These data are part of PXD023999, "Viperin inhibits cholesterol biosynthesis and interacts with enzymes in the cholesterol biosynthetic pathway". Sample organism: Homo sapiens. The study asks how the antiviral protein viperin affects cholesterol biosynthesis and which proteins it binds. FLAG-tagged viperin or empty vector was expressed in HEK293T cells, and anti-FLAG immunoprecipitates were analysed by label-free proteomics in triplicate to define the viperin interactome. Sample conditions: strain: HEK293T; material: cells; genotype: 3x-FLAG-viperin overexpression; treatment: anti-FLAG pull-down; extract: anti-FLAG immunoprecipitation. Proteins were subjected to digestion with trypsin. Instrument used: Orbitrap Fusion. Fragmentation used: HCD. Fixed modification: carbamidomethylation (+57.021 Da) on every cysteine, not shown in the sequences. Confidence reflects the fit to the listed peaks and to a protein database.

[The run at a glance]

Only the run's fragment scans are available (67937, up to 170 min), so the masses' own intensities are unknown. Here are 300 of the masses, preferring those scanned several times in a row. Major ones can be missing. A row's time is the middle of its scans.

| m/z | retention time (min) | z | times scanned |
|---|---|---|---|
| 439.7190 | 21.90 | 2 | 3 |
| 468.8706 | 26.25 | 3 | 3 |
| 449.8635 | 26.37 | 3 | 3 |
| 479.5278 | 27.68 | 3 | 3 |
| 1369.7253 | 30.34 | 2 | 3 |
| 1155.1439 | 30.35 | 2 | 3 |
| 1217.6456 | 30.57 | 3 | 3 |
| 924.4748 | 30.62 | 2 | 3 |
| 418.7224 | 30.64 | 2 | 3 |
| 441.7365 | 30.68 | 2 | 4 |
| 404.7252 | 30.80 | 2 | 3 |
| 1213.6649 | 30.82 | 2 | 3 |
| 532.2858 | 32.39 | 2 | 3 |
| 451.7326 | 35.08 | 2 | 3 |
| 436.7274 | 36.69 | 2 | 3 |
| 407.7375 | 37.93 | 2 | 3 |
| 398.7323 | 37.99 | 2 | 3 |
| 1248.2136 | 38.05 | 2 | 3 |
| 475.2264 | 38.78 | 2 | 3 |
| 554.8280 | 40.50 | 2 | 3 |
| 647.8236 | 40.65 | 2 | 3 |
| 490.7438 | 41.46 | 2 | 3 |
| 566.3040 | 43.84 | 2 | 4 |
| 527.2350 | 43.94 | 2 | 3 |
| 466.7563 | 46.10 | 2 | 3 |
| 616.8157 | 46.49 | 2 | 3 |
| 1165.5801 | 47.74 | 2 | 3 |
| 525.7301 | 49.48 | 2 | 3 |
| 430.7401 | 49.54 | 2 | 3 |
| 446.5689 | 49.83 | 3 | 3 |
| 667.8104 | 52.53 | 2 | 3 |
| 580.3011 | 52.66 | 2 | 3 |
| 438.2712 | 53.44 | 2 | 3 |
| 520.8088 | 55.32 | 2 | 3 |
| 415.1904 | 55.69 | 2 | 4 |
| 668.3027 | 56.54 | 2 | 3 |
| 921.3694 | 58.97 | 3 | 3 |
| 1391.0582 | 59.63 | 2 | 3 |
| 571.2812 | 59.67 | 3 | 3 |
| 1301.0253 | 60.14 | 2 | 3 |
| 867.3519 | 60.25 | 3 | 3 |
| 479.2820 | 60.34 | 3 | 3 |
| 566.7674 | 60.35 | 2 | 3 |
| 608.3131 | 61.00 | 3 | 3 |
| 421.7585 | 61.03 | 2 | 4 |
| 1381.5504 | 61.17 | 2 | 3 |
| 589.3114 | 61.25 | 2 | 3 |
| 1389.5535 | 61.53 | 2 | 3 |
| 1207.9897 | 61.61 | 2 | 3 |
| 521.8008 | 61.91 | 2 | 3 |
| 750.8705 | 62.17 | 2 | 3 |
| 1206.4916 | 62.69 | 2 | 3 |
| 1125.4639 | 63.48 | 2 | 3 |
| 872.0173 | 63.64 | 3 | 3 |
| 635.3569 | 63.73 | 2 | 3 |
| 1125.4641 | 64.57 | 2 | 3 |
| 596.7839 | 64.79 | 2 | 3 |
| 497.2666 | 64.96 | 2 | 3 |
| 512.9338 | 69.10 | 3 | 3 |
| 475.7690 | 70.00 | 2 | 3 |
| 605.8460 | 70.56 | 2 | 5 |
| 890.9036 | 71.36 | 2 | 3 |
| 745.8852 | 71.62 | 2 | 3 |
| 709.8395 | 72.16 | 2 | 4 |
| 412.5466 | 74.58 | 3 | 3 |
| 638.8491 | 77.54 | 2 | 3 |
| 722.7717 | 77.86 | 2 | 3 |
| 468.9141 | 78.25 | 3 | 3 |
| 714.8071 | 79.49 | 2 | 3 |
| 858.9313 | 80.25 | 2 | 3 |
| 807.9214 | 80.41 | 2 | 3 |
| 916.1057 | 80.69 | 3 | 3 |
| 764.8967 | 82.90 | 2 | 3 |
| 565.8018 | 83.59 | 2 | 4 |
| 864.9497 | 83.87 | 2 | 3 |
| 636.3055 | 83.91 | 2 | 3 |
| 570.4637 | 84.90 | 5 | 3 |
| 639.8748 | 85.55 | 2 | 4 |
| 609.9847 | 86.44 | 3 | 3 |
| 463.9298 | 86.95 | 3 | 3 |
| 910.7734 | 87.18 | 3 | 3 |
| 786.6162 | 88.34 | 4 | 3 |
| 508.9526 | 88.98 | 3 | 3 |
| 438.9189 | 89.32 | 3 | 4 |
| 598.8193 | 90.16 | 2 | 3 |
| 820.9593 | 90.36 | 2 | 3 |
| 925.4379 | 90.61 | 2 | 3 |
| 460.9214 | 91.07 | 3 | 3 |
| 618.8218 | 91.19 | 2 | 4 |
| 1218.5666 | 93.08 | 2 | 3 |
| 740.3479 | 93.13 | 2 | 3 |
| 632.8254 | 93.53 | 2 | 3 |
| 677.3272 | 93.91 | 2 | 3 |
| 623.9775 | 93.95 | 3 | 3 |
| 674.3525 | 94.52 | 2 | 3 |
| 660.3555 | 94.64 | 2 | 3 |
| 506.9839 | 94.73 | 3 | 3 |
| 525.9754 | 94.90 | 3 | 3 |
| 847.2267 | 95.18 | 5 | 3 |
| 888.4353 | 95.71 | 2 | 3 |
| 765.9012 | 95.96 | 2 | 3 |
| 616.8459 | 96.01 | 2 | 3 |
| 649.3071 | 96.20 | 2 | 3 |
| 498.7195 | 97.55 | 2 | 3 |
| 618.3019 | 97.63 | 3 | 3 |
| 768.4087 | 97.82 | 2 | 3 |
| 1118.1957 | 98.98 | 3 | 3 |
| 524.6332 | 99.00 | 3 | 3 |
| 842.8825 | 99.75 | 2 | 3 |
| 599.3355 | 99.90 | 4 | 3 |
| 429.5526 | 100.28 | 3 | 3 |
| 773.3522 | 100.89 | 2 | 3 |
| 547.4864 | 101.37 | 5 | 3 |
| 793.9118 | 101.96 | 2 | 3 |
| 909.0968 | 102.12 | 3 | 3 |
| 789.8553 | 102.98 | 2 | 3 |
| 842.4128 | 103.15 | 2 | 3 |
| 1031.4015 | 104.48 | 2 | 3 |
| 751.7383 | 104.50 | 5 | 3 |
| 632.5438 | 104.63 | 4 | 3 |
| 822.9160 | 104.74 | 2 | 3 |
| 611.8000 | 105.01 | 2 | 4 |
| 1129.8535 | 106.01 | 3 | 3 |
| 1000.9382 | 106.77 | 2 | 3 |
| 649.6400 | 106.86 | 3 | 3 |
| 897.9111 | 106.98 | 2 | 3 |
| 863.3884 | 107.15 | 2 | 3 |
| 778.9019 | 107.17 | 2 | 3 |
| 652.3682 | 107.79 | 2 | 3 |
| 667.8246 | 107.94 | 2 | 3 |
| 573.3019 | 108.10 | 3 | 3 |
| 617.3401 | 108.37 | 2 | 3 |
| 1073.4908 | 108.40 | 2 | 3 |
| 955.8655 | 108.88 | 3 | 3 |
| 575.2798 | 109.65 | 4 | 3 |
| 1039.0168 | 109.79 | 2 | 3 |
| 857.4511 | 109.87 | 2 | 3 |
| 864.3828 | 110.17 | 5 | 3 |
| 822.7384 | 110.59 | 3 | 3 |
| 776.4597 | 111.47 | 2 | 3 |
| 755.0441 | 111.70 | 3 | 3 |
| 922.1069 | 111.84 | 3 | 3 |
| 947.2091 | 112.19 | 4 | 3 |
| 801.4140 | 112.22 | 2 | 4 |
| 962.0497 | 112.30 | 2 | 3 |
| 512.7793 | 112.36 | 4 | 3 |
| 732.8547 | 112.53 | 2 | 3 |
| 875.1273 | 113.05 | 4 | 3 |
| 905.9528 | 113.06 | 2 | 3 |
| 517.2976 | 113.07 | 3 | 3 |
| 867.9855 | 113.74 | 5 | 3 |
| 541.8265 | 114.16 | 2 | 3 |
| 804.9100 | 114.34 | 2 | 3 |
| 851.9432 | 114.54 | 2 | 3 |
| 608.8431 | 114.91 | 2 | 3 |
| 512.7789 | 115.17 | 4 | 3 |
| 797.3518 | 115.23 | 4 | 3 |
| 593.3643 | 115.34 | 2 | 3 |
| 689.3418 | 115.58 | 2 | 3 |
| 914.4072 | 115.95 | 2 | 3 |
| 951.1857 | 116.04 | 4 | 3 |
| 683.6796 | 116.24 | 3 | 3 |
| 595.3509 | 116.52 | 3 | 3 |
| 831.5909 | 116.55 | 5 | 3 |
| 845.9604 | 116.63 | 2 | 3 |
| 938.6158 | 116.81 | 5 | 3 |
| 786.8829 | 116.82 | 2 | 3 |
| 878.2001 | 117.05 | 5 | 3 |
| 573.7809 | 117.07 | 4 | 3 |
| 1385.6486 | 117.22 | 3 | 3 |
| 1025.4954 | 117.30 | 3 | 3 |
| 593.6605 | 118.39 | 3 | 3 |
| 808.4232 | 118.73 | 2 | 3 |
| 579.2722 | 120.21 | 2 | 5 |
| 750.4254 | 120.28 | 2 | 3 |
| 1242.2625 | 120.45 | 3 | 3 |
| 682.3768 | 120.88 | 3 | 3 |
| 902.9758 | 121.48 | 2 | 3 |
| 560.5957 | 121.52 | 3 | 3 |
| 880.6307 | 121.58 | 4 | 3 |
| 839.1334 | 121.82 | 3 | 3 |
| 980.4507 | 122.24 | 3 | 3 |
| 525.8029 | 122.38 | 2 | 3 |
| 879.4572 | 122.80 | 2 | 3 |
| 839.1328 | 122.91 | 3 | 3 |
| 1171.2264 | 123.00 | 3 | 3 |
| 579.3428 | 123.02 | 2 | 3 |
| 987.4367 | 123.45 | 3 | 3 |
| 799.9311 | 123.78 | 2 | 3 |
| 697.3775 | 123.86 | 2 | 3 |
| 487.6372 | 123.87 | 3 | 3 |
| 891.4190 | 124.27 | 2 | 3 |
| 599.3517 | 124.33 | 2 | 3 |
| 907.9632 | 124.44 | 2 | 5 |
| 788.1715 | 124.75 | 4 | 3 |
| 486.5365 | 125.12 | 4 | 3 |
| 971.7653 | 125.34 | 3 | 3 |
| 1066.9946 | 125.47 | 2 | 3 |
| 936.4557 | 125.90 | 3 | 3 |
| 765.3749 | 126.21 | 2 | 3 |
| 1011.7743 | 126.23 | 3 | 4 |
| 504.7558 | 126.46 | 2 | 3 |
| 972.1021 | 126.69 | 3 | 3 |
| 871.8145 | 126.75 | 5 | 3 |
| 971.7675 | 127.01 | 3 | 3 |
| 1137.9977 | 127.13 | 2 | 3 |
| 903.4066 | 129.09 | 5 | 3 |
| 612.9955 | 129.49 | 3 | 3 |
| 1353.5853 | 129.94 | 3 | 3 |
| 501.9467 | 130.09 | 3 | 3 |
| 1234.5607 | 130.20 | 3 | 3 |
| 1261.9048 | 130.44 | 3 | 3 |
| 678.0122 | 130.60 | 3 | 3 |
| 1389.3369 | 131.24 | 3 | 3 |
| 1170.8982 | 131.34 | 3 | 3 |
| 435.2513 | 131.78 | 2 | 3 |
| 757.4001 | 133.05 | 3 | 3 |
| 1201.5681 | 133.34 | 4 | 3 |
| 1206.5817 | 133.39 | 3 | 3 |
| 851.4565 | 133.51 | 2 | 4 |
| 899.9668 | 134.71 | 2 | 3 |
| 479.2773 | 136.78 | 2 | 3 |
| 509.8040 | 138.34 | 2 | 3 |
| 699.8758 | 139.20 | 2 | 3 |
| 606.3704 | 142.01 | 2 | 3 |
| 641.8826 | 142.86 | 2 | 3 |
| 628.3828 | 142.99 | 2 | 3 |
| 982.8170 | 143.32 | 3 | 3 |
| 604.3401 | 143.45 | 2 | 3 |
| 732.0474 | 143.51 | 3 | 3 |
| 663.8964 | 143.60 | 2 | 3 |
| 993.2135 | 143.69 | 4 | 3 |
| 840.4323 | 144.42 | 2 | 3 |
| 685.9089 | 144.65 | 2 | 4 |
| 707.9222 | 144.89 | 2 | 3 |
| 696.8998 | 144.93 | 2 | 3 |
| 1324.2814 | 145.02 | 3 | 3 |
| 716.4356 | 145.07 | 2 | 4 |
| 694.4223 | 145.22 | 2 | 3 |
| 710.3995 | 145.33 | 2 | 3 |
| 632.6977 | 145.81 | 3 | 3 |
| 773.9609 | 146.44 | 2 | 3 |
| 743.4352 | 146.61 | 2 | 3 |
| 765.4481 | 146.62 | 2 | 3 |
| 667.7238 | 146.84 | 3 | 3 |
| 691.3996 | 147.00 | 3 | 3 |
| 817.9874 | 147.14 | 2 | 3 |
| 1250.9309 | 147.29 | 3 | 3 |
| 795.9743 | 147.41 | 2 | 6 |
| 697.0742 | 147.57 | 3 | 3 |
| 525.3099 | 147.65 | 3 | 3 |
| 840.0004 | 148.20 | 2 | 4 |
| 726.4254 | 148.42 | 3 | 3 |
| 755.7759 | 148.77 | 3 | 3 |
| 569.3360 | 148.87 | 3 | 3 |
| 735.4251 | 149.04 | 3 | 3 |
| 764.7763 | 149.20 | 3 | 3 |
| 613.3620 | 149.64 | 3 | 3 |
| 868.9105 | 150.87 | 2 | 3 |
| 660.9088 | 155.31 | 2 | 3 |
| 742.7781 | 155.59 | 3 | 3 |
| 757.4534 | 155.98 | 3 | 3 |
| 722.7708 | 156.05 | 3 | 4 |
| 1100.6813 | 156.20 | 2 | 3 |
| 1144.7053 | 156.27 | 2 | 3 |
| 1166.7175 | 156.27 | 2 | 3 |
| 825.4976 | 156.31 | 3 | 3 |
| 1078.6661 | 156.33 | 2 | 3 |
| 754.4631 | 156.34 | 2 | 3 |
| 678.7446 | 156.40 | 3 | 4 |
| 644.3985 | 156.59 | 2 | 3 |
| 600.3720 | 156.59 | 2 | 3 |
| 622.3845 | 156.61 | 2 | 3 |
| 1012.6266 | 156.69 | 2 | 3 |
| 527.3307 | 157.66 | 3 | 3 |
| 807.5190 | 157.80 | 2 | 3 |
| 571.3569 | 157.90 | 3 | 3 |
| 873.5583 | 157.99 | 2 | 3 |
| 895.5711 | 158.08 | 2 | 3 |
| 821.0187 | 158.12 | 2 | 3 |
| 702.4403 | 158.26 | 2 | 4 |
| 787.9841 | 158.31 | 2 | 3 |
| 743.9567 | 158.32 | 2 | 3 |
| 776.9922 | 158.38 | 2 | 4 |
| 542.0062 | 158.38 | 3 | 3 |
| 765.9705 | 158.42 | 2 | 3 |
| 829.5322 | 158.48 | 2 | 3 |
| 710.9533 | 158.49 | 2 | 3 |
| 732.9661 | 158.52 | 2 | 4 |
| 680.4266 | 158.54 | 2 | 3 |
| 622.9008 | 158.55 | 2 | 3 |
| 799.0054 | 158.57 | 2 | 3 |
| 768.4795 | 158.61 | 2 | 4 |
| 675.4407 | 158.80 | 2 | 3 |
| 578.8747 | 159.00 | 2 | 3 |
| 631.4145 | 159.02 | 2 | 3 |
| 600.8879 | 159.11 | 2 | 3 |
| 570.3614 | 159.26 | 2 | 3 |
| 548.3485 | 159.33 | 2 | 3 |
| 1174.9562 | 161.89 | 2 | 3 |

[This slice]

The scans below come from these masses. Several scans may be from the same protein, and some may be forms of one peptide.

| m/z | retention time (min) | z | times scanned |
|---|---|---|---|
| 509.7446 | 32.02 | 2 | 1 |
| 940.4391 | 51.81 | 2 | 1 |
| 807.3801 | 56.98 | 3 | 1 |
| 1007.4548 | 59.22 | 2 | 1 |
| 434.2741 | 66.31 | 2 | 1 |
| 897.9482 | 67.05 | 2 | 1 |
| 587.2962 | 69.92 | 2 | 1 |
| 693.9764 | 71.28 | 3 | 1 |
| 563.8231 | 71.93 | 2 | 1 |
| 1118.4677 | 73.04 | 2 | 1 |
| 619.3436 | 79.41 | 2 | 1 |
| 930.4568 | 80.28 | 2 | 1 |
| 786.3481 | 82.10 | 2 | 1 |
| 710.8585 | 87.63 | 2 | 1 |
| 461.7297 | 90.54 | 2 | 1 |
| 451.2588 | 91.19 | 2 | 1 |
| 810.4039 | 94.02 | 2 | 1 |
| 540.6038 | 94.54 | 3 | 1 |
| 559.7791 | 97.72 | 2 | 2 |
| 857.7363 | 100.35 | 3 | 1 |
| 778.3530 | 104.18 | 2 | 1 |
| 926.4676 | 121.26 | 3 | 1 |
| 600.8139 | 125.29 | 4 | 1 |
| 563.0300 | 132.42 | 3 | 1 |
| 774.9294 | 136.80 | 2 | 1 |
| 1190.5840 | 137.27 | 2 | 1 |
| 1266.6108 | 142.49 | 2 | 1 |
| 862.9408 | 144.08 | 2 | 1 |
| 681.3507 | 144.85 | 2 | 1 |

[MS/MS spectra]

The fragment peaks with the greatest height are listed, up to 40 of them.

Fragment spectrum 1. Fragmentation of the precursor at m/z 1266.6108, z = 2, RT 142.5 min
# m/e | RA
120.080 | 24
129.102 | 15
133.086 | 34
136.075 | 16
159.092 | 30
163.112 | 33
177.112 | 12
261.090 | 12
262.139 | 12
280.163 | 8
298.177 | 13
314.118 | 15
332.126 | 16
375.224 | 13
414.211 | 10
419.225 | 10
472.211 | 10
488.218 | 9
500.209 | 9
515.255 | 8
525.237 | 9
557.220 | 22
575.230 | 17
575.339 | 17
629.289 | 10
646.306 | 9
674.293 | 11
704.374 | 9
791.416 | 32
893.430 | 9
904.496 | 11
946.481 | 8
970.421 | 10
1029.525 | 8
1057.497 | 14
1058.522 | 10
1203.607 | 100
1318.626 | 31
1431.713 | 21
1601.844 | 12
Peak assignments:
1203.607	y11
791.416	y7
1318.626	y12
159.092	imm(W)
557.220	b5-H2O
1431.713	y13
575.230	b5
575.339	y5
332.126	b3
129.102	y1-H2O
314.118	b3-H2O
375.224	y3
261.090	b2
1601.844	y15
262.139	y2
904.496	y8
674.293	b6
970.421	b9-H2O
414.211	int. AWGV
704.374	y6
Leading candidate: EMAWGVEQGLLDPSDISESLLDK [99%]
Protein: Dehydrodolichyl diphosphate synthase complex subunit DHDDS (DHDDS, Q86SQ9)

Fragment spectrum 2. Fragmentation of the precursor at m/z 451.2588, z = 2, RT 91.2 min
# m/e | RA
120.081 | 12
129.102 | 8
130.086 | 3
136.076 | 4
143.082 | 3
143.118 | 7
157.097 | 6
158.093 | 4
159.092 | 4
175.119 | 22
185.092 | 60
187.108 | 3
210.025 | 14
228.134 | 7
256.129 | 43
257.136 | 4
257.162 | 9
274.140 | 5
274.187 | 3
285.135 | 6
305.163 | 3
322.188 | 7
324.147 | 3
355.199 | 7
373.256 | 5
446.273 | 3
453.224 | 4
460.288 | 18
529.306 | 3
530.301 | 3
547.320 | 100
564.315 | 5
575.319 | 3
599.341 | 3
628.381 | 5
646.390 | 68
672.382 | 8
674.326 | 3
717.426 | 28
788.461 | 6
Peak assignments:
547.320	y5
646.390	y6
185.092	b2
256.129	b3
717.426	y7
175.119	y1
460.288	y4
257.162	y2-NH3
355.199	b4
228.134	a3
788.461	y8
157.097	a2
274.140	int. VSS
628.381	y6-H2O
373.256	y3
158.093	y1-NH3
187.108	int. VS
529.306	y5-H2O
274.187	y2
143.082	int. AA
Leading candidate: [Acetyl]-AAAVSSVVR [99%]
Protein: RAB7A-interacting MON1-CCZ1 complex subunit 1 (RIMOC1, A6NDU8)

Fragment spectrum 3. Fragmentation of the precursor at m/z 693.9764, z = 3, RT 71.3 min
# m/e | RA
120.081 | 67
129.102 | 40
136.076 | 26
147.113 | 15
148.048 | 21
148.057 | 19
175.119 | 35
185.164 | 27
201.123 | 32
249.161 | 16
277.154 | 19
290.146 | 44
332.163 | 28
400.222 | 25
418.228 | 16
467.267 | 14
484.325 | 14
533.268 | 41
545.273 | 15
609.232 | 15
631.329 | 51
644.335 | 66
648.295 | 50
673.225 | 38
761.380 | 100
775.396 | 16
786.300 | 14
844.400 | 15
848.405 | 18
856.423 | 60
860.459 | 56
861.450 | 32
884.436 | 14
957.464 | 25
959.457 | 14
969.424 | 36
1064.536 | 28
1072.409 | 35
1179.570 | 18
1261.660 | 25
Peak assignments: no assignments
Leading candidate: none found

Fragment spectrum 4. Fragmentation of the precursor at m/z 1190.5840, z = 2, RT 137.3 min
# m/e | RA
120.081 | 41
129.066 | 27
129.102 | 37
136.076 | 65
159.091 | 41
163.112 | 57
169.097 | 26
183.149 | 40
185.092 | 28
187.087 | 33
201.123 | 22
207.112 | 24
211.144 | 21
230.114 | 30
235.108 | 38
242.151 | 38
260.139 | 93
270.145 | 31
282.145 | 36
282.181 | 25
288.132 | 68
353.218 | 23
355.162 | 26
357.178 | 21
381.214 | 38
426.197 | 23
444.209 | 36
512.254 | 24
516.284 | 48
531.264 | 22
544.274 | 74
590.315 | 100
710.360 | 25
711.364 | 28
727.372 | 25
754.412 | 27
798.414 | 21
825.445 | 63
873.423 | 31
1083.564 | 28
Peak assignments: no assignments
Leading candidate: no confident match

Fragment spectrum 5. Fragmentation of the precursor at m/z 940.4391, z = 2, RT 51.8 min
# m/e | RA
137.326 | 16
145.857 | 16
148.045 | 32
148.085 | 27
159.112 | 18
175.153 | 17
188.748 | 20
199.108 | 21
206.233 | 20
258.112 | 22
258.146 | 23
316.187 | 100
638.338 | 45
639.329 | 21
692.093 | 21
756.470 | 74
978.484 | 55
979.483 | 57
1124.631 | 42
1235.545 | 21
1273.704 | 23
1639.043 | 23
Peak assignments:
979.483	y8 M+1
978.484	y8
638.338	y5
258.146	b3
159.112	a2
Leading candidate: SVASGGWQEPENPHTQR [60%]
Protein: Dynactin subunit 4 (DCTN4, Q9UJW0), if the peptide is right

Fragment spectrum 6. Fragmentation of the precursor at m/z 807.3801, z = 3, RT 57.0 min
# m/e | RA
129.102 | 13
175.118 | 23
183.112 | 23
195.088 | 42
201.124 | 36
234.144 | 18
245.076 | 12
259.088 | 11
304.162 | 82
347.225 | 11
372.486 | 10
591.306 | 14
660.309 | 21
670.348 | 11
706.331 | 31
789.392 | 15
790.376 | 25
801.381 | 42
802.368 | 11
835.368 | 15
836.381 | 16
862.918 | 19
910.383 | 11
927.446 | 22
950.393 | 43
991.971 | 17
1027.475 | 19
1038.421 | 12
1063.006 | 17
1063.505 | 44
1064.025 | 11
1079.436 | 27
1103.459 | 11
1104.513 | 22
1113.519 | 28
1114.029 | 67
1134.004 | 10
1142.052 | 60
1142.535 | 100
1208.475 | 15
Peak assignments:
1114.029	y21²⁺ M+1
1142.052	y22²⁺
195.088	b2
801.381	precursor-H2O³⁺
1113.519	y21²⁺
790.376	y14-NH3²⁺
175.118	y1
1104.513	y21-H2O²⁺
927.446	y17²⁺
660.309	y6
1027.475	y19²⁺
862.918	y16²⁺
1063.006	y20²⁺
991.971	y18²⁺
670.348	y12²⁺
Leading candidate: HGTAAEEGAQERPLPTDEMAPGR [90%]
Protein: AP-4 complex accessory subunit RUSC1 (RUSC1, Q9BVN2)

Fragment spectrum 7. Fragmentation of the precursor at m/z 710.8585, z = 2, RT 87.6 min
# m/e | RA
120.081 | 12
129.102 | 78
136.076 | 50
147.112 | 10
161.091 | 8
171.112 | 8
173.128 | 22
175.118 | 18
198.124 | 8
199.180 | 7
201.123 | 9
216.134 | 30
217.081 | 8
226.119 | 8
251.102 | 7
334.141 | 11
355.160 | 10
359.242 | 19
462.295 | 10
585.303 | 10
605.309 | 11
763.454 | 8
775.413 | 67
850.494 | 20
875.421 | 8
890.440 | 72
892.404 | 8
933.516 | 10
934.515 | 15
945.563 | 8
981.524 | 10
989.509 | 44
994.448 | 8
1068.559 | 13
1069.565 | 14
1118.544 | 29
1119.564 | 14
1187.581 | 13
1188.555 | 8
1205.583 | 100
Peak assignments:
1205.583	y11
890.440	y8
775.413	y7
989.509	y9
216.134	b2
1118.544	y10
359.242	y3
175.118	y1
1187.581	y11-H2O
605.309	y5
171.112	int. GL
217.081	int. SE
198.124	b2-H2O
1188.555	y11-NH3
Leading candidate: SKSEVDGLMDLAR [99%]
Protein: Dehydrodolichyl diphosphate synthase complex subunit DHDDS (DHDDS, Q86SQ9)

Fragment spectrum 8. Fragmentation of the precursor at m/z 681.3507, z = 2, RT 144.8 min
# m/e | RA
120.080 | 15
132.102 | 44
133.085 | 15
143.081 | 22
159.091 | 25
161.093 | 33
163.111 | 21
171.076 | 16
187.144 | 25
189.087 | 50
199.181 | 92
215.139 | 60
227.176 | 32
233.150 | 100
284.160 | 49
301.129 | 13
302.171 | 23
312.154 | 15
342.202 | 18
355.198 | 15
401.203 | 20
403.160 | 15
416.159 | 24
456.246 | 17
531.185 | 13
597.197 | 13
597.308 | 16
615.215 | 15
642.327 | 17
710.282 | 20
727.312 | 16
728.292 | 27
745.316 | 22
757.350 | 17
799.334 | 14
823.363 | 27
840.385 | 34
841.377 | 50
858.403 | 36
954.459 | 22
Peak assignments:
215.139	b2
841.377	b8-NH3
284.160	b3-H2O
858.403	b8
187.144	a2
302.171	b3
401.203	int. ISAE
355.198	b4-H2O
Leading candidate: TISAEIQDELSR [85%]
Protein: Protein TALPID3 (KIAA0586, Q9BVV6)

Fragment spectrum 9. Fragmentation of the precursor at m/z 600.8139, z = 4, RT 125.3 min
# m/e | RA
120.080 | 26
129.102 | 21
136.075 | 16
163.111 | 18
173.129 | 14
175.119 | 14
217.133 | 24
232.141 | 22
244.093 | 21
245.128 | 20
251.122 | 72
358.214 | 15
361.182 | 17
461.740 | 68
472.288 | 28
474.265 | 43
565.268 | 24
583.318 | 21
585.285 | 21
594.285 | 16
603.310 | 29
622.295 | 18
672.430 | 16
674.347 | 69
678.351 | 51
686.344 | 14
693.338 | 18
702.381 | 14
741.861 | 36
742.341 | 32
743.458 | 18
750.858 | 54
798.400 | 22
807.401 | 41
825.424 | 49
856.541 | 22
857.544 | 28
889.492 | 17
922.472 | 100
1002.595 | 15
Peak assignments:
674.347	y6
750.858	b15²⁺
474.265	y4
807.401	b16²⁺
741.861	b15-H2O²⁺
742.341	b15-NH3²⁺
603.310	y5
798.400	b16-H2O²⁺
232.141	y2
585.285	b12-H2O²⁺
361.182	y3
594.285	b12²⁺
686.344	b14²⁺
175.119	y1
702.381	y13-H2O²⁺
Leading candidate: EGAAHLGQQSAHLAELIAELEGR [90%]
Protein: E3 ubiquitin-protein ligase TRIM11 (TRIM11, Q96F44)

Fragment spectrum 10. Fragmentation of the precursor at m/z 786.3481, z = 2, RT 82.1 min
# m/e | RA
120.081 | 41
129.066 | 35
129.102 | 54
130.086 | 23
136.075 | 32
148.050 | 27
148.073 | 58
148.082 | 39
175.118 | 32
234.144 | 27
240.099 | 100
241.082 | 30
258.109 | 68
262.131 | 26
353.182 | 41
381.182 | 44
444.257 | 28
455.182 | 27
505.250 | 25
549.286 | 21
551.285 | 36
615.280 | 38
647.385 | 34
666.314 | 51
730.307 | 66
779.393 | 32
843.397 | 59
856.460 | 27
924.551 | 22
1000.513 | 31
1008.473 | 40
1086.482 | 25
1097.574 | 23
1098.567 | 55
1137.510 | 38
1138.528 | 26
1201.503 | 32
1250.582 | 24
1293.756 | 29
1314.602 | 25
Peak assignments:
240.099	b2-H2O
258.109	b2
730.307	y6
843.397	y7
129.102	y1-H2O
666.314	y6-CH4SO
381.182	y3
353.182	b3-H2O
615.280	y5
1137.510	y10-CH4SO
551.285	y5-CH4SO
136.075	imm(Y)
779.393	y7-CH4SO
1201.503	y10
241.082	b2-NH3
234.144	y2
1314.602	y11
1086.482	y9
130.086	y1-NH3
Leading candidate: EQLDN[Deamidated]QLDAYM[Oxidation]SK [85%]; EQLDNQ[Deamidated]LDAYM[Oxidation]SK [10%]
Localization is not certain.
Protein: Chromatin target of PRMT1 protein (CHTOP, Q9Y3Y2)

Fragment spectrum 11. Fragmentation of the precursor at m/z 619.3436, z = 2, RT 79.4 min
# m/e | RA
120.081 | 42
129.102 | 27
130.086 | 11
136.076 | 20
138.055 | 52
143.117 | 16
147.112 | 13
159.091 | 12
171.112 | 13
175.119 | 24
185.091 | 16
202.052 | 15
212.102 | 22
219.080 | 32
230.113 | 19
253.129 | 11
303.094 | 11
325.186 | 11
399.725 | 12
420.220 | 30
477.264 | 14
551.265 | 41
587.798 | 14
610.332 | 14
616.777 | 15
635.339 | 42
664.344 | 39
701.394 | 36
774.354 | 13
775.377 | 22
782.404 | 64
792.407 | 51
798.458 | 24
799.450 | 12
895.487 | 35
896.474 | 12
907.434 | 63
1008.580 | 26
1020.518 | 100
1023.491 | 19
Peak assignments:
782.404	y7
120.081	imm(F)
635.339	y6
895.487	y8
129.102	y1-H2O
1008.580	y9
212.102	b2-H2O
230.113	b2
610.332	precursor-H2O²⁺
477.264	y4
147.112	y1
325.186	b3-H2O
130.086	y1-NH3
Leading candidate: QTLLFSATQTK [99%]
Protein: Probable ATP-dependent RNA helicase DDX10 (DDX10, Q13206)
Probable second peptide in the scan: AM[Oxidation]LDQLMGTSR, charge 2, m/z 619.80; its peaks: y1 175.119, b2 219.080, y4 420.220, y6 664.344, y7 792.407, y8 907.434, y9 1020.518

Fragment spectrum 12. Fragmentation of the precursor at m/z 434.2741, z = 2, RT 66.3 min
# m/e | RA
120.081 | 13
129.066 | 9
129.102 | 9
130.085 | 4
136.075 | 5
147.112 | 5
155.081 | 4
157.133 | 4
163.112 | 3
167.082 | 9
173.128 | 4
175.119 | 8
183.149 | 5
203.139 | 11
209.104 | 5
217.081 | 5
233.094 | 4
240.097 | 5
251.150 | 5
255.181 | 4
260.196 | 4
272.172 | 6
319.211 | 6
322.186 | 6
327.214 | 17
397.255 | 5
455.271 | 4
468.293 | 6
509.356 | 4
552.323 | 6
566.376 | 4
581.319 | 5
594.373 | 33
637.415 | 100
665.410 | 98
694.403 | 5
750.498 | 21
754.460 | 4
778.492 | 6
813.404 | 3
Peak assignments:
637.415	a7
665.410	b7
594.373	b6
750.498	a8
327.214	b3
203.139	y2
778.492	b8
566.376	a6
754.460	y8
Leading candidate: LGRPIGALA [98%]
Protein: Chromatin target of PRMT1 protein (CHTOP, Q9Y3Y2)

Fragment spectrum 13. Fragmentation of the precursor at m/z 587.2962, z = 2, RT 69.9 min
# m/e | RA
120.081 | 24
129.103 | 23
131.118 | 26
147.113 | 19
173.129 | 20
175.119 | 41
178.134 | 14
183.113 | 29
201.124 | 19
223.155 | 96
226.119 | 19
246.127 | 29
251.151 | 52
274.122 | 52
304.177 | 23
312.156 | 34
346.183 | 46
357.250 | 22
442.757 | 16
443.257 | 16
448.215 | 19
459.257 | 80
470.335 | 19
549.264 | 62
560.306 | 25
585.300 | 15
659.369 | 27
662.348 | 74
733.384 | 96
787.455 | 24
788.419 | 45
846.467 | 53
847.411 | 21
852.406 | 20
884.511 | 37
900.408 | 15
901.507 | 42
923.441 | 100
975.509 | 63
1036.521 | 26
Peak assignments:
923.441	y8
223.155	a2
251.151	b2
346.183	y3
175.119	y1
1036.521	y9
120.081	imm(F)
304.177	b3-H2O
852.406	y7
Leading candidate: HIAFIMDGNR [99%]
Protein: Dehydrodolichyl diphosphate synthase complex subunit DHDDS (DHDDS, Q86SQ9)

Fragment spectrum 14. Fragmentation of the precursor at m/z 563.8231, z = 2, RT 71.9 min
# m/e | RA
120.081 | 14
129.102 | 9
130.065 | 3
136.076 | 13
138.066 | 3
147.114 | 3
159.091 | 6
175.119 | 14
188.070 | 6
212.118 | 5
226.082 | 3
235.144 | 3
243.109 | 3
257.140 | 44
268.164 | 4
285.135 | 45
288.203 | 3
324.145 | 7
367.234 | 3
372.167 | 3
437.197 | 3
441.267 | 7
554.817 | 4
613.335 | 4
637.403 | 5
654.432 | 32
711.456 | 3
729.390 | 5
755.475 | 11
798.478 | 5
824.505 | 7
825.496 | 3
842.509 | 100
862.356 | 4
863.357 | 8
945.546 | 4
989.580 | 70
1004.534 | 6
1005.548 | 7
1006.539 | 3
Peak assignments: no assignments
Leading candidate: not identified

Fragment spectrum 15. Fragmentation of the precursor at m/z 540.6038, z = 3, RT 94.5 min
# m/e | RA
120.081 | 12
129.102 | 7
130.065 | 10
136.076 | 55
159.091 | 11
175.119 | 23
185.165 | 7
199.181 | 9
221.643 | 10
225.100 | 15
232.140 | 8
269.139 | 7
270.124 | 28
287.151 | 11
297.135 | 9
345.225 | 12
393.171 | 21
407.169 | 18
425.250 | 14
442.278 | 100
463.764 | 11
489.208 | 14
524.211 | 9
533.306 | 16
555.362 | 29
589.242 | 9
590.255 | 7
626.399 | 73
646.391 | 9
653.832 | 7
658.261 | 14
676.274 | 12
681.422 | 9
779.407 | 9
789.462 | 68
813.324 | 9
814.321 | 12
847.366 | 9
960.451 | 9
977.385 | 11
Peak assignments:
442.278	y4
626.399	y6
789.462	y7
136.076	imm(Y)
555.362	y5
175.119	y1
407.169	b6-H2O²⁺
225.100	int. SH
425.250	y4-NH3
814.321	b6-NH3
345.225	y3
676.274	b5-H2O
977.385	b7-NH3
287.151	a2
463.764	y8²⁺
159.091	imm(W)
221.643	y4²⁺
589.242	b4-H2O
297.135	b2-H2O
813.324	b6-H2O
232.140	y2
Leading candidate: QWYESHYALPLGR [99%]
Protein: Small ribosomal subunit protein eS8 (RPS8, P62241)

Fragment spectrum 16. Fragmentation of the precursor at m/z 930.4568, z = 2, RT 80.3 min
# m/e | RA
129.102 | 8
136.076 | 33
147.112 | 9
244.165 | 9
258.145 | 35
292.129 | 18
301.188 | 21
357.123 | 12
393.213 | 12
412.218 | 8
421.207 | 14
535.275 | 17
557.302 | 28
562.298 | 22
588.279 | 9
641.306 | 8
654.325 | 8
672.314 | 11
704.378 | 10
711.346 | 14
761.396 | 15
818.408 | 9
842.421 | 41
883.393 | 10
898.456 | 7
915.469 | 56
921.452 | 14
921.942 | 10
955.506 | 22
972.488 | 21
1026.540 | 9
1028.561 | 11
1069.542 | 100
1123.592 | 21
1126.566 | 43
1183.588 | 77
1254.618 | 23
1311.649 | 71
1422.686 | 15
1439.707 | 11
Peak assignments:
1069.542	y12
1183.588	y14
1311.649	y16
915.469	y10
1126.566	y13
258.145	b3
136.076	imm(Y)
557.302	y6
1254.618	y15
972.488	y11
301.188	y3
292.129	int. YQ
535.275	y12²⁺
761.396	y8
1422.686	y17-NH3
421.207	b4
921.452	precursor-H2O²⁺
393.213	a4
1439.707	y17
921.942	precursor-NH3²⁺
704.378	y7
244.165	y2
147.112	y1
818.408	y9
588.279	b6-H2O
412.218	y4-NH3
129.102	y1-H2O
Leading candidate: SGLYQGAGGPGPGGFGAQGPK [99%]
Protein: Heat shock 70 kDa protein 1A (HSPA1A, P0DMV8)

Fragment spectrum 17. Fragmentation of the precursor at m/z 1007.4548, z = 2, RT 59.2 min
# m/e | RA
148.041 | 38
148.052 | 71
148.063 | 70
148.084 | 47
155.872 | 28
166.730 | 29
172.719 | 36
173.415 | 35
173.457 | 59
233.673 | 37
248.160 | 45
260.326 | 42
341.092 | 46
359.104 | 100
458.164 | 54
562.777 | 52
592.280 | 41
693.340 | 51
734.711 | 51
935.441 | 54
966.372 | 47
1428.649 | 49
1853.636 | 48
Peak assignments:
359.104	b3
458.164	b4
935.441	y9
693.340	y7
966.372	b8
341.092	b3-H2O
248.160	y2
Leading candidate: CSQ[Ammonia-loss]VQQDHLNQTDASATK [40%]
Protein: Protein Hook homolog 1 (HOOK1, Q9UJC3), if the peptide is right

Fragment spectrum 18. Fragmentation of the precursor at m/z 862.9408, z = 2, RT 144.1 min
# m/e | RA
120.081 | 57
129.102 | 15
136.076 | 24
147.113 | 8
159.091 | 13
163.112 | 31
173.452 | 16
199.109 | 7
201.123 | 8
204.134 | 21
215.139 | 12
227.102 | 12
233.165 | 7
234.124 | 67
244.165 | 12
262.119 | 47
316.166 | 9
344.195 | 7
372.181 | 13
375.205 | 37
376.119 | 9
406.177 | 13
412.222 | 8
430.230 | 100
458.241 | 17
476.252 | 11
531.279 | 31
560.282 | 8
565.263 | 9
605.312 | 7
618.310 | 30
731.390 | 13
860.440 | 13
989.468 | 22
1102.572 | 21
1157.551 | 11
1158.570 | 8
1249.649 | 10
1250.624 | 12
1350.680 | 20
Peak assignments:
430.230	y4
234.124	a2
120.081	imm(F)
262.119	b2
375.205	b3
531.279	y5
618.310	y6
989.468	y9
1102.572	y10
204.134	y2
1350.680	y12
458.241	b4-H2O
129.102	y1-H2O
731.390	y7
860.440	y8
227.102	int. PE
215.139	int. LT
476.252	b4
1249.649	y11
147.113	y1
201.123	int. LS
412.222	y4-H2O
199.109	int. TP
605.312	b5-H2O
Leading candidate: NFLTFLEELSTPEGK [99%]
Protein: Protein TASOR (TASOR, Q9UK61)

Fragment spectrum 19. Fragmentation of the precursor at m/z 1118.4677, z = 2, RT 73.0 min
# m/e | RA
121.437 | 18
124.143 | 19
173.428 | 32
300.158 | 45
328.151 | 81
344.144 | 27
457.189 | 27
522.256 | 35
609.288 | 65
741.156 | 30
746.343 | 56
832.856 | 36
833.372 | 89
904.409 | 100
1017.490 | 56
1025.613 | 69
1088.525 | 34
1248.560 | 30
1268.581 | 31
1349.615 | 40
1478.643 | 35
Peak assignments:
904.409	y10
833.372	y9
328.151	b3
609.288	y7
1017.490	y11
746.343	y8
300.158	a3
1349.615	y14
832.856	y17²⁺
522.256	y6
1478.643	y15
1088.525	y12
1248.560	y13
457.189	b4
344.144	int. DVE
Leading candidate: [Acetyl]-ADVEDGEETCALASHSGSSGSK [99%]
Protein: RING-box protein 2 (RNF7, Q9UBF6)

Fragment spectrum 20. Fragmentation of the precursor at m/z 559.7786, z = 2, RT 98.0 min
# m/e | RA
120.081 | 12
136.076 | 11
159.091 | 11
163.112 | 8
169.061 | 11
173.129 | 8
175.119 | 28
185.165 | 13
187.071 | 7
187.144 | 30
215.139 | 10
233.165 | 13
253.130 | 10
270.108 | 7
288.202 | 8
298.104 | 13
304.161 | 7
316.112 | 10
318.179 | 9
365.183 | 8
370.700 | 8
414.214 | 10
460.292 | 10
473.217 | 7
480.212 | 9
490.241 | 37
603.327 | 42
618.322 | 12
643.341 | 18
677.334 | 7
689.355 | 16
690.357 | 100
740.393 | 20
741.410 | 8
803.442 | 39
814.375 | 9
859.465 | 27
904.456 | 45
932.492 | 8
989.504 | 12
Peak assignments:
690.357	y5
603.327	y4
803.442	y6
490.241	y3
175.119	y1
298.104	b3-H2O
989.504	y8
169.061	b2-H2O
159.091	imm(W)
316.112	b3
932.492	y7
187.071	b2
304.161	y2
473.217	y3-NH3
Leading candidate: EGELSLWER [99%]
Protein: Dehydrodolichyl diphosphate synthase complex subunit DHDDS (DHDDS, Q86SQ9)

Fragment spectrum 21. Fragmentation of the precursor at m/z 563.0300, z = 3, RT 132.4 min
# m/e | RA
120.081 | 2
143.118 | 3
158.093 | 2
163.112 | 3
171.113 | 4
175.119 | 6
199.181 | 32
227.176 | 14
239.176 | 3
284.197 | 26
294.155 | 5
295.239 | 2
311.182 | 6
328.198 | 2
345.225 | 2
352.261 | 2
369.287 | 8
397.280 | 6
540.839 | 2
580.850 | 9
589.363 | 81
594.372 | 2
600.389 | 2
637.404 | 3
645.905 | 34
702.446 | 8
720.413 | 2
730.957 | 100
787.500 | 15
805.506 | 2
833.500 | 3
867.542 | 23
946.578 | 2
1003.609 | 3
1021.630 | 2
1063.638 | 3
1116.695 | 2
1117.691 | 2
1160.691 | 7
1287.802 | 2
Peak assignments:
730.957	y15²⁺
589.363	y12²⁺
645.905	y13²⁺
199.181	a2
284.197	b3
867.542	y9
787.500	y16²⁺
227.176	b2
580.850	y12-NH3²⁺
369.287	a4
702.446	y14²⁺
1160.691	y12-NH3
397.280	b4
175.119	y1
311.182	int. PGR
171.113	int. LG
1063.638	y11-NH3
143.118	int. LG-CO
600.389	y6
345.225	y3
540.839	y11²⁺
158.093	y1-NH3
328.198	y3-NH3
Leading candidate: LLGLLPGRPGLAALLGR [99%]
Protein: CDP-diacylglycerol--glycerol-3-phosphate 3-phosphatidyltransferase, mitochondrial (PGS1, Q32NB8)

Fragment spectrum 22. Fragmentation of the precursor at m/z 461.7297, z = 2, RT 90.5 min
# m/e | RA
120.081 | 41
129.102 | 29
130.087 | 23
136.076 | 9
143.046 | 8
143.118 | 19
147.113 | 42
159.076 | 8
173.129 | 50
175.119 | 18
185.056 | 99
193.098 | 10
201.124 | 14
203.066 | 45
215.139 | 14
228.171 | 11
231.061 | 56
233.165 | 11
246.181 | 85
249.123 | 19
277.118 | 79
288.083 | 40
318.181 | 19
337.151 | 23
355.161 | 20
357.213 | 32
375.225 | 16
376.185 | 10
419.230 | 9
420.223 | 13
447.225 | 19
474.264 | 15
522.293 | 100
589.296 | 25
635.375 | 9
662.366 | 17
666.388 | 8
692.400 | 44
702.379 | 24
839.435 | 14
Peak assignments:
522.293	y4
246.181	y2
277.118	int. FE
231.061	b2
203.066	a2
692.400	y6
147.113	y1
120.081	imm(F)
288.083	b3
357.213	y3-H2O
129.102	y1-H2O
130.087	y1-NH3
249.123	int. FE-CO
318.181	int. GIF
447.225	int. GIFE
375.225	y3
228.171	y2-H2O
376.185	int. FEV
635.375	y5
Leading candidate: DDGIFEVK [99%]
Protein: Heat shock 70 kDa protein 1A (HSPA1A, P0DMV8) (or a close relative)

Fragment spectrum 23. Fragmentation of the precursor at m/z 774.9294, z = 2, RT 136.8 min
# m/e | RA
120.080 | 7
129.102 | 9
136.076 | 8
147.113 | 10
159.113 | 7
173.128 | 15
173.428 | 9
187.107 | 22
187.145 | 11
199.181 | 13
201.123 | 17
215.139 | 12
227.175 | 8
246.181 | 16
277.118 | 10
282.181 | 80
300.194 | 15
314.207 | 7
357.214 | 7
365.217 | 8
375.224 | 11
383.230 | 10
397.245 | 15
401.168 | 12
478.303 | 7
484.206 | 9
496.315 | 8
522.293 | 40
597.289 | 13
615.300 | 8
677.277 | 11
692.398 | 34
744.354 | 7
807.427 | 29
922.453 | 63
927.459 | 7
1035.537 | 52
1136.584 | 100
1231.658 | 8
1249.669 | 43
Relative to scan 22, this peptide measures about 626.40 Da heavier. The peaks in common include that scan's y1, y2, y3, y4 and y6.
Peak assignments:
1136.584	y10
282.181	b3-H2O
922.453	y8
1035.537	y9
1249.669	y11
522.293	y4
692.398	y6
807.427	y7
187.107	b2
201.123	int. SI
246.181	y2
173.128	int. SI-CO
300.194	b3
199.181	int. IL-CO
215.139	int. LT
401.168	int. IDDG
375.224	y3
187.145	int. LT-CO
277.118	int. FE
147.113	y1
129.102	y1-H2O
1231.658	y11-H2O
496.315	b5-H2O
227.175	int. IL
357.214	y3-H2O
314.207	int. SIL
120.080	imm(F)
159.113	a2
Leading candidate: VSILTIDDGIFEVK [99%]
Protein: Heat shock 70 kDa protein 1A (HSPA1A, P0DMV8) (or a close relative)

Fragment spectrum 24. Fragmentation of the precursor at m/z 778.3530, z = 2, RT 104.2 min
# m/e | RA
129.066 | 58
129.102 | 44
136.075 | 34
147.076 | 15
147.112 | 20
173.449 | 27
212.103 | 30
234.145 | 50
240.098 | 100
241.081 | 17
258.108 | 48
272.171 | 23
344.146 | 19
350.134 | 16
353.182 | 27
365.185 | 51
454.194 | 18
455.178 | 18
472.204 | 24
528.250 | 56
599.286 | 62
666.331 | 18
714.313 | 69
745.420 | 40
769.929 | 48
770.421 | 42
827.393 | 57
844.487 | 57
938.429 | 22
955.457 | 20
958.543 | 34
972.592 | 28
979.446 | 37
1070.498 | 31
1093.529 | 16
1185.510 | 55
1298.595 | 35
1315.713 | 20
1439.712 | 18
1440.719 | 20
Compared with scan 10, this peptide measures about 15.99 Da lighter. Recurring here: that scan's b2 and y2. Moved by the same mass: that scan's y3 to 365.185, y5 to 599.286, y6 to 714.313, y7 to 827.393, y10 to 1185.510.
Peak assignments:
240.098	b2-H2O
714.313	y6
599.286	y5
827.393	y7
528.250	y4
1185.510	y10
365.185	y3
234.145	y2
258.108	b2
129.102	y1-H2O
1298.595	y11
136.075	imm(Y)
353.182	b3-H2O
472.204	int. QLDN[Deamidated]
938.429	y8-NH3
955.457	y8
147.112	y1
344.146	int. LDN[Deamidated]
241.081	b2-NH3
350.134	int. DAY
Leading candidate: EQLDN[Deamidated]QLDAYMSK [99%]
Protein: Chromatin target of PRMT1 protein (CHTOP, Q9Y3Y2)

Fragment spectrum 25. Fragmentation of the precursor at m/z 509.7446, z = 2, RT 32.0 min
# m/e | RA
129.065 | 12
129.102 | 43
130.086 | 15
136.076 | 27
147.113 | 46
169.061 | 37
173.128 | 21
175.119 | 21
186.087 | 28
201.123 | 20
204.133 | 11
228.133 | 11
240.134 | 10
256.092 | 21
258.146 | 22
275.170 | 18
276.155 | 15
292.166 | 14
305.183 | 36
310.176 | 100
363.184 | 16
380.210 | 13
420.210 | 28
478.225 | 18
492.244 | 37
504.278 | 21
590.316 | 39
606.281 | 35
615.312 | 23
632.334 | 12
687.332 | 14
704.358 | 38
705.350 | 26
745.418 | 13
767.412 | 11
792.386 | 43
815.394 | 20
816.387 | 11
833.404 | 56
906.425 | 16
Peak assignments:
833.404	y8
147.113	y1
129.102	y1-H2O
590.316	y6
704.358	y7
169.061	b2-NH3
305.183	y3
420.210	y4
186.087	b2
258.146	y5-H2O²⁺
815.394	y8-H2O
130.086	y1-NH3
687.332	y7-NH3
Leading candidate: GQENGLDGTK [99%]
Protein: Ubiquitin-associated protein 2-like (UBAP2L, Q14157)

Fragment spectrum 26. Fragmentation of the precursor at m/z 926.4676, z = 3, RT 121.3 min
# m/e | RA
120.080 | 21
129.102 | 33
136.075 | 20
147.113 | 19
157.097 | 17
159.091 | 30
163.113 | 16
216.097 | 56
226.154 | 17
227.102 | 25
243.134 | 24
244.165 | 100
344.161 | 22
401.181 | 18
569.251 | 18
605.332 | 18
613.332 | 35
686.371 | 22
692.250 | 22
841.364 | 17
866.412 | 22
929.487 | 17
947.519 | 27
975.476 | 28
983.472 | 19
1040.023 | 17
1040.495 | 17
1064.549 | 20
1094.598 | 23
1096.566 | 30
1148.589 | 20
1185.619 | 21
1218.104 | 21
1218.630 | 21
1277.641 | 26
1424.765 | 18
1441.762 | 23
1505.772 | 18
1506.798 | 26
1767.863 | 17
Peak assignments:
244.165	y2
216.097	b2
129.102	y1-H2O
159.091	imm(W)
947.519	y8
1094.598	y9
1441.762	y13-CH4SO
344.161	b3
120.080	imm(F)
147.113	y1
401.181	b4
569.251	b5-H2O
605.332	y5
1505.772	y13
226.154	y2-H2O
Leading candidate: SQQGWLEIDKSPEGQFTQLM[Oxidation]TLPK [90%]
Protein: Phosphatidate cytidylyltransferase, mitochondrial (TAMM41, Q96BW9)

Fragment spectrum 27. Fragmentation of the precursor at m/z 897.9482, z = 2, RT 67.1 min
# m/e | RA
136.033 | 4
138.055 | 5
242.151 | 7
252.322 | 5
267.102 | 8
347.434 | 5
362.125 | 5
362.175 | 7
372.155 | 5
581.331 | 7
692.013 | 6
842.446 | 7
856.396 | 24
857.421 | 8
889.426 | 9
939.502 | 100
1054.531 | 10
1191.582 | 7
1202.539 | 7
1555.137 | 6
Peak assignments:
939.502	y8
856.396	b8
1054.531	y9
889.426	precursor-NH3²⁺
842.446	y7
1191.582	y10
242.151	b3
Leading candidate: AGLTFNHDPPLSQNQR [90%]
Protein: Protein MON2 homolog (MON2, Q7Z3U7)

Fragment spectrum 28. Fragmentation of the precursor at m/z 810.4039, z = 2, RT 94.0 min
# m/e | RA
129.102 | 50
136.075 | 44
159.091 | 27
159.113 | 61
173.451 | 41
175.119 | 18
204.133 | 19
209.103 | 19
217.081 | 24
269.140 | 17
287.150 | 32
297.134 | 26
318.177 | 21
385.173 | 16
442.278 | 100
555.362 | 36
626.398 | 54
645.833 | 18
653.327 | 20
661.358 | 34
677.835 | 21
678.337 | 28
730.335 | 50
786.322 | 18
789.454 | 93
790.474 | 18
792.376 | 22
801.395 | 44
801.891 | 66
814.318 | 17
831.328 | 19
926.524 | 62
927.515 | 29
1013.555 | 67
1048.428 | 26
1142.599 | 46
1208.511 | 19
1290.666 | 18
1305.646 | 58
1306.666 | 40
Same neutral mass as scan 15, in a different charge state. Shared peaks include scan 15's y1, y4, y5, y6 and y7.
Peak assignments:
442.278	y4
789.454	y7
1013.555	y9
801.891	precursor-NH3²⁺
926.524	y8
1305.646	y11
626.398	y6
1142.599	y10
136.075	imm(Y)
801.395	precursor-H2O²⁺
555.362	y5
287.150	a2
159.091	imm(W)
297.134	b2-H2O
1048.428	b8-NH3
217.081	int. ES
653.327	y11²⁺
831.328	b6
175.119	y1
814.318	b6-NH3
Leading candidate: QWYESHYALPLGR [99%]
Protein: Small ribosomal subunit protein eS8 (RPS8, P62241)

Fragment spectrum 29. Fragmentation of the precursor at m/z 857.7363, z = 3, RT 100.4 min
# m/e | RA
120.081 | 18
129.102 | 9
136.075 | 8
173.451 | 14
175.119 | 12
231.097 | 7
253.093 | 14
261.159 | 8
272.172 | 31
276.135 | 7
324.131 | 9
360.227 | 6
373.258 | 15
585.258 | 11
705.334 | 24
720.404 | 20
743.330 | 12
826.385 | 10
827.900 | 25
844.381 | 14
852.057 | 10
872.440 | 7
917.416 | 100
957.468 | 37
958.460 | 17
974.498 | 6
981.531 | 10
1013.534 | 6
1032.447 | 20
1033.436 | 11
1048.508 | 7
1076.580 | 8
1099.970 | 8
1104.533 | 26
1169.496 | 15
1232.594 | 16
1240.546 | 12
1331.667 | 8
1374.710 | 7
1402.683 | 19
Peak assignments:
917.416	y8
957.468	b8
1104.533	b9
827.900	b14²⁺
705.334	y6
1032.447	y9
1402.683	b12
120.081	imm(F)
1232.594	b10
1169.496	y10
373.258	y3
844.381	b7
253.093	int. HD
1240.546	y11
175.119	y1
743.330	b6
585.258	y10²⁺
1033.436	b18-H2O²⁺
826.385	b7-H2O
852.057	precursor-NH3³⁺
324.131	int. AHD
1099.970	b19²⁺
261.159	int. LF
1331.667	b11
231.097	int. ET
276.135	int. FQ
1374.710	a12
Leading candidate: NRDVEETLFQVAHDPDCGDVVR [99%]
Protein: Phosphatidate cytidylyltransferase, mitochondrial (TAMM41, Q96BW9)

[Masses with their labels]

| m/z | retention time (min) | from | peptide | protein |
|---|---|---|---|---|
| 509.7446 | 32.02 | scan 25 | GQENGLDGTK | UBAP2L |
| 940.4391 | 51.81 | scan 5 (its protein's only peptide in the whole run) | SVASGGWQEPENPHTQR (uncertain) | DCTN4, if the peptide is right (rests on one peptide) |
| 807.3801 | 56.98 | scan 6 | HGTAAEEGAQERPLPTDEMAPGR | RUSC1 |
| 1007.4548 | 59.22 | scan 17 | CSQ[Ammonia-loss]VQQDHLNQTDASATK (only a guess) | HOOK1, if the peptide is right |
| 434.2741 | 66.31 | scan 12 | LGRPIGALA | CHTOP |
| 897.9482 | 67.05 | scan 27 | AGLTFNHDPPLSQNQR | MON2 |
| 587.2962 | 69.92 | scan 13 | HIAFIMDGNR | DHDDS |
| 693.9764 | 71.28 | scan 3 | not assigned | - |
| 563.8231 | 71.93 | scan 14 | not assigned | - |
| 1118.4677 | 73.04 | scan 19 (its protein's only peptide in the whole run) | [Acetyl]-ADVEDGEETCALASHSGSSGSK | RNF7 (rests on one peptide) |
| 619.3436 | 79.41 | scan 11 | QTLLFSATQTK | DDX10 |
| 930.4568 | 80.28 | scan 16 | SGLYQGAGGPGPGGFGAQGPK | HSPA1A |
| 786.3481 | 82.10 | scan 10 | EQLDN[Deamidated]QLDAYM[Oxidation]SK (site uncertain) | CHTOP |
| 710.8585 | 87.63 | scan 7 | SKSEVDGLMDLAR | DHDDS |
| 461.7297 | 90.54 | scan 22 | DDGIFEVK | HSPA1A (or a close relative) |
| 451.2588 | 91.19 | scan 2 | [Acetyl]-AAAVSSVVR | RIMOC1 |
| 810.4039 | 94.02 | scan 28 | QWYESHYALPLGR | RPS8 |
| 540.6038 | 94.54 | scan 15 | QWYESHYALPLGR | RPS8 |
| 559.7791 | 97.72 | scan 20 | EGELSLWER | DHDDS |
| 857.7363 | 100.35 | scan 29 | NRDVEETLFQVAHDPDCGDVVR | TAMM41 |
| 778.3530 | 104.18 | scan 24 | EQLDN[Deamidated]QLDAYMSK | CHTOP |
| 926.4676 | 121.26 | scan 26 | SQQGWLEIDKSPEGQFTQLM[Oxidation]TLPK | TAMM41 |
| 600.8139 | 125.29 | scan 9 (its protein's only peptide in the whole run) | EGAAHLGQQSAHLAELIAELEGR | TRIM11 (rests on one peptide) |
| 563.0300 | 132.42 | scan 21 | LLGLLPGRPGLAALLGR | PGS1 |
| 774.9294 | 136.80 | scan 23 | VSILTIDDGIFEVK | HSPA1A (or a close relative) |
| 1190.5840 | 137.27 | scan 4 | not assigned | - |
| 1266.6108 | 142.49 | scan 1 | EMAWGVEQGLLDPSDISESLLDK | DHDDS |
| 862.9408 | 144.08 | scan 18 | NFLTFLEELSTPEGK | TASOR |
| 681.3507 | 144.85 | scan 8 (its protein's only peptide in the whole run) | TISAEIQDELSR | KIAA0586 (rests on one peptide) |

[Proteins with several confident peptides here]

- Scans 1, 7, 13 and 20: 4 peptides of Dehydrodolichyl diphosphate synthase complex subunit DHDDS (DHDDS, Q86SQ9). These scans cover residues 6-14, 28-37, 86-98 and 168-190 of its 333 residues.
- Scans 10, 12 and 24: 2 peptides of Chromatin target of PRMT1 protein (CHTOP, Q9Y3Y2). These scans cover residues 88-96 and 214-226 of its 248 residues.
- Scans 16, 22 and 23: 3 peptides of Heat shock 70 kDa protein 1A (HSPA1A, P0DMV8). These scans cover residues 207-220 and 608-628 of its 641 residues. 2 of the peptides could also come from a close relative.
- Scans 26 and 29: 2 peptides of Phosphatidate cytidylyltransferase, mitochondrial (TAMM41, Q96BW9). These scans cover residues 230-253 and 269-290 of its 452 residues.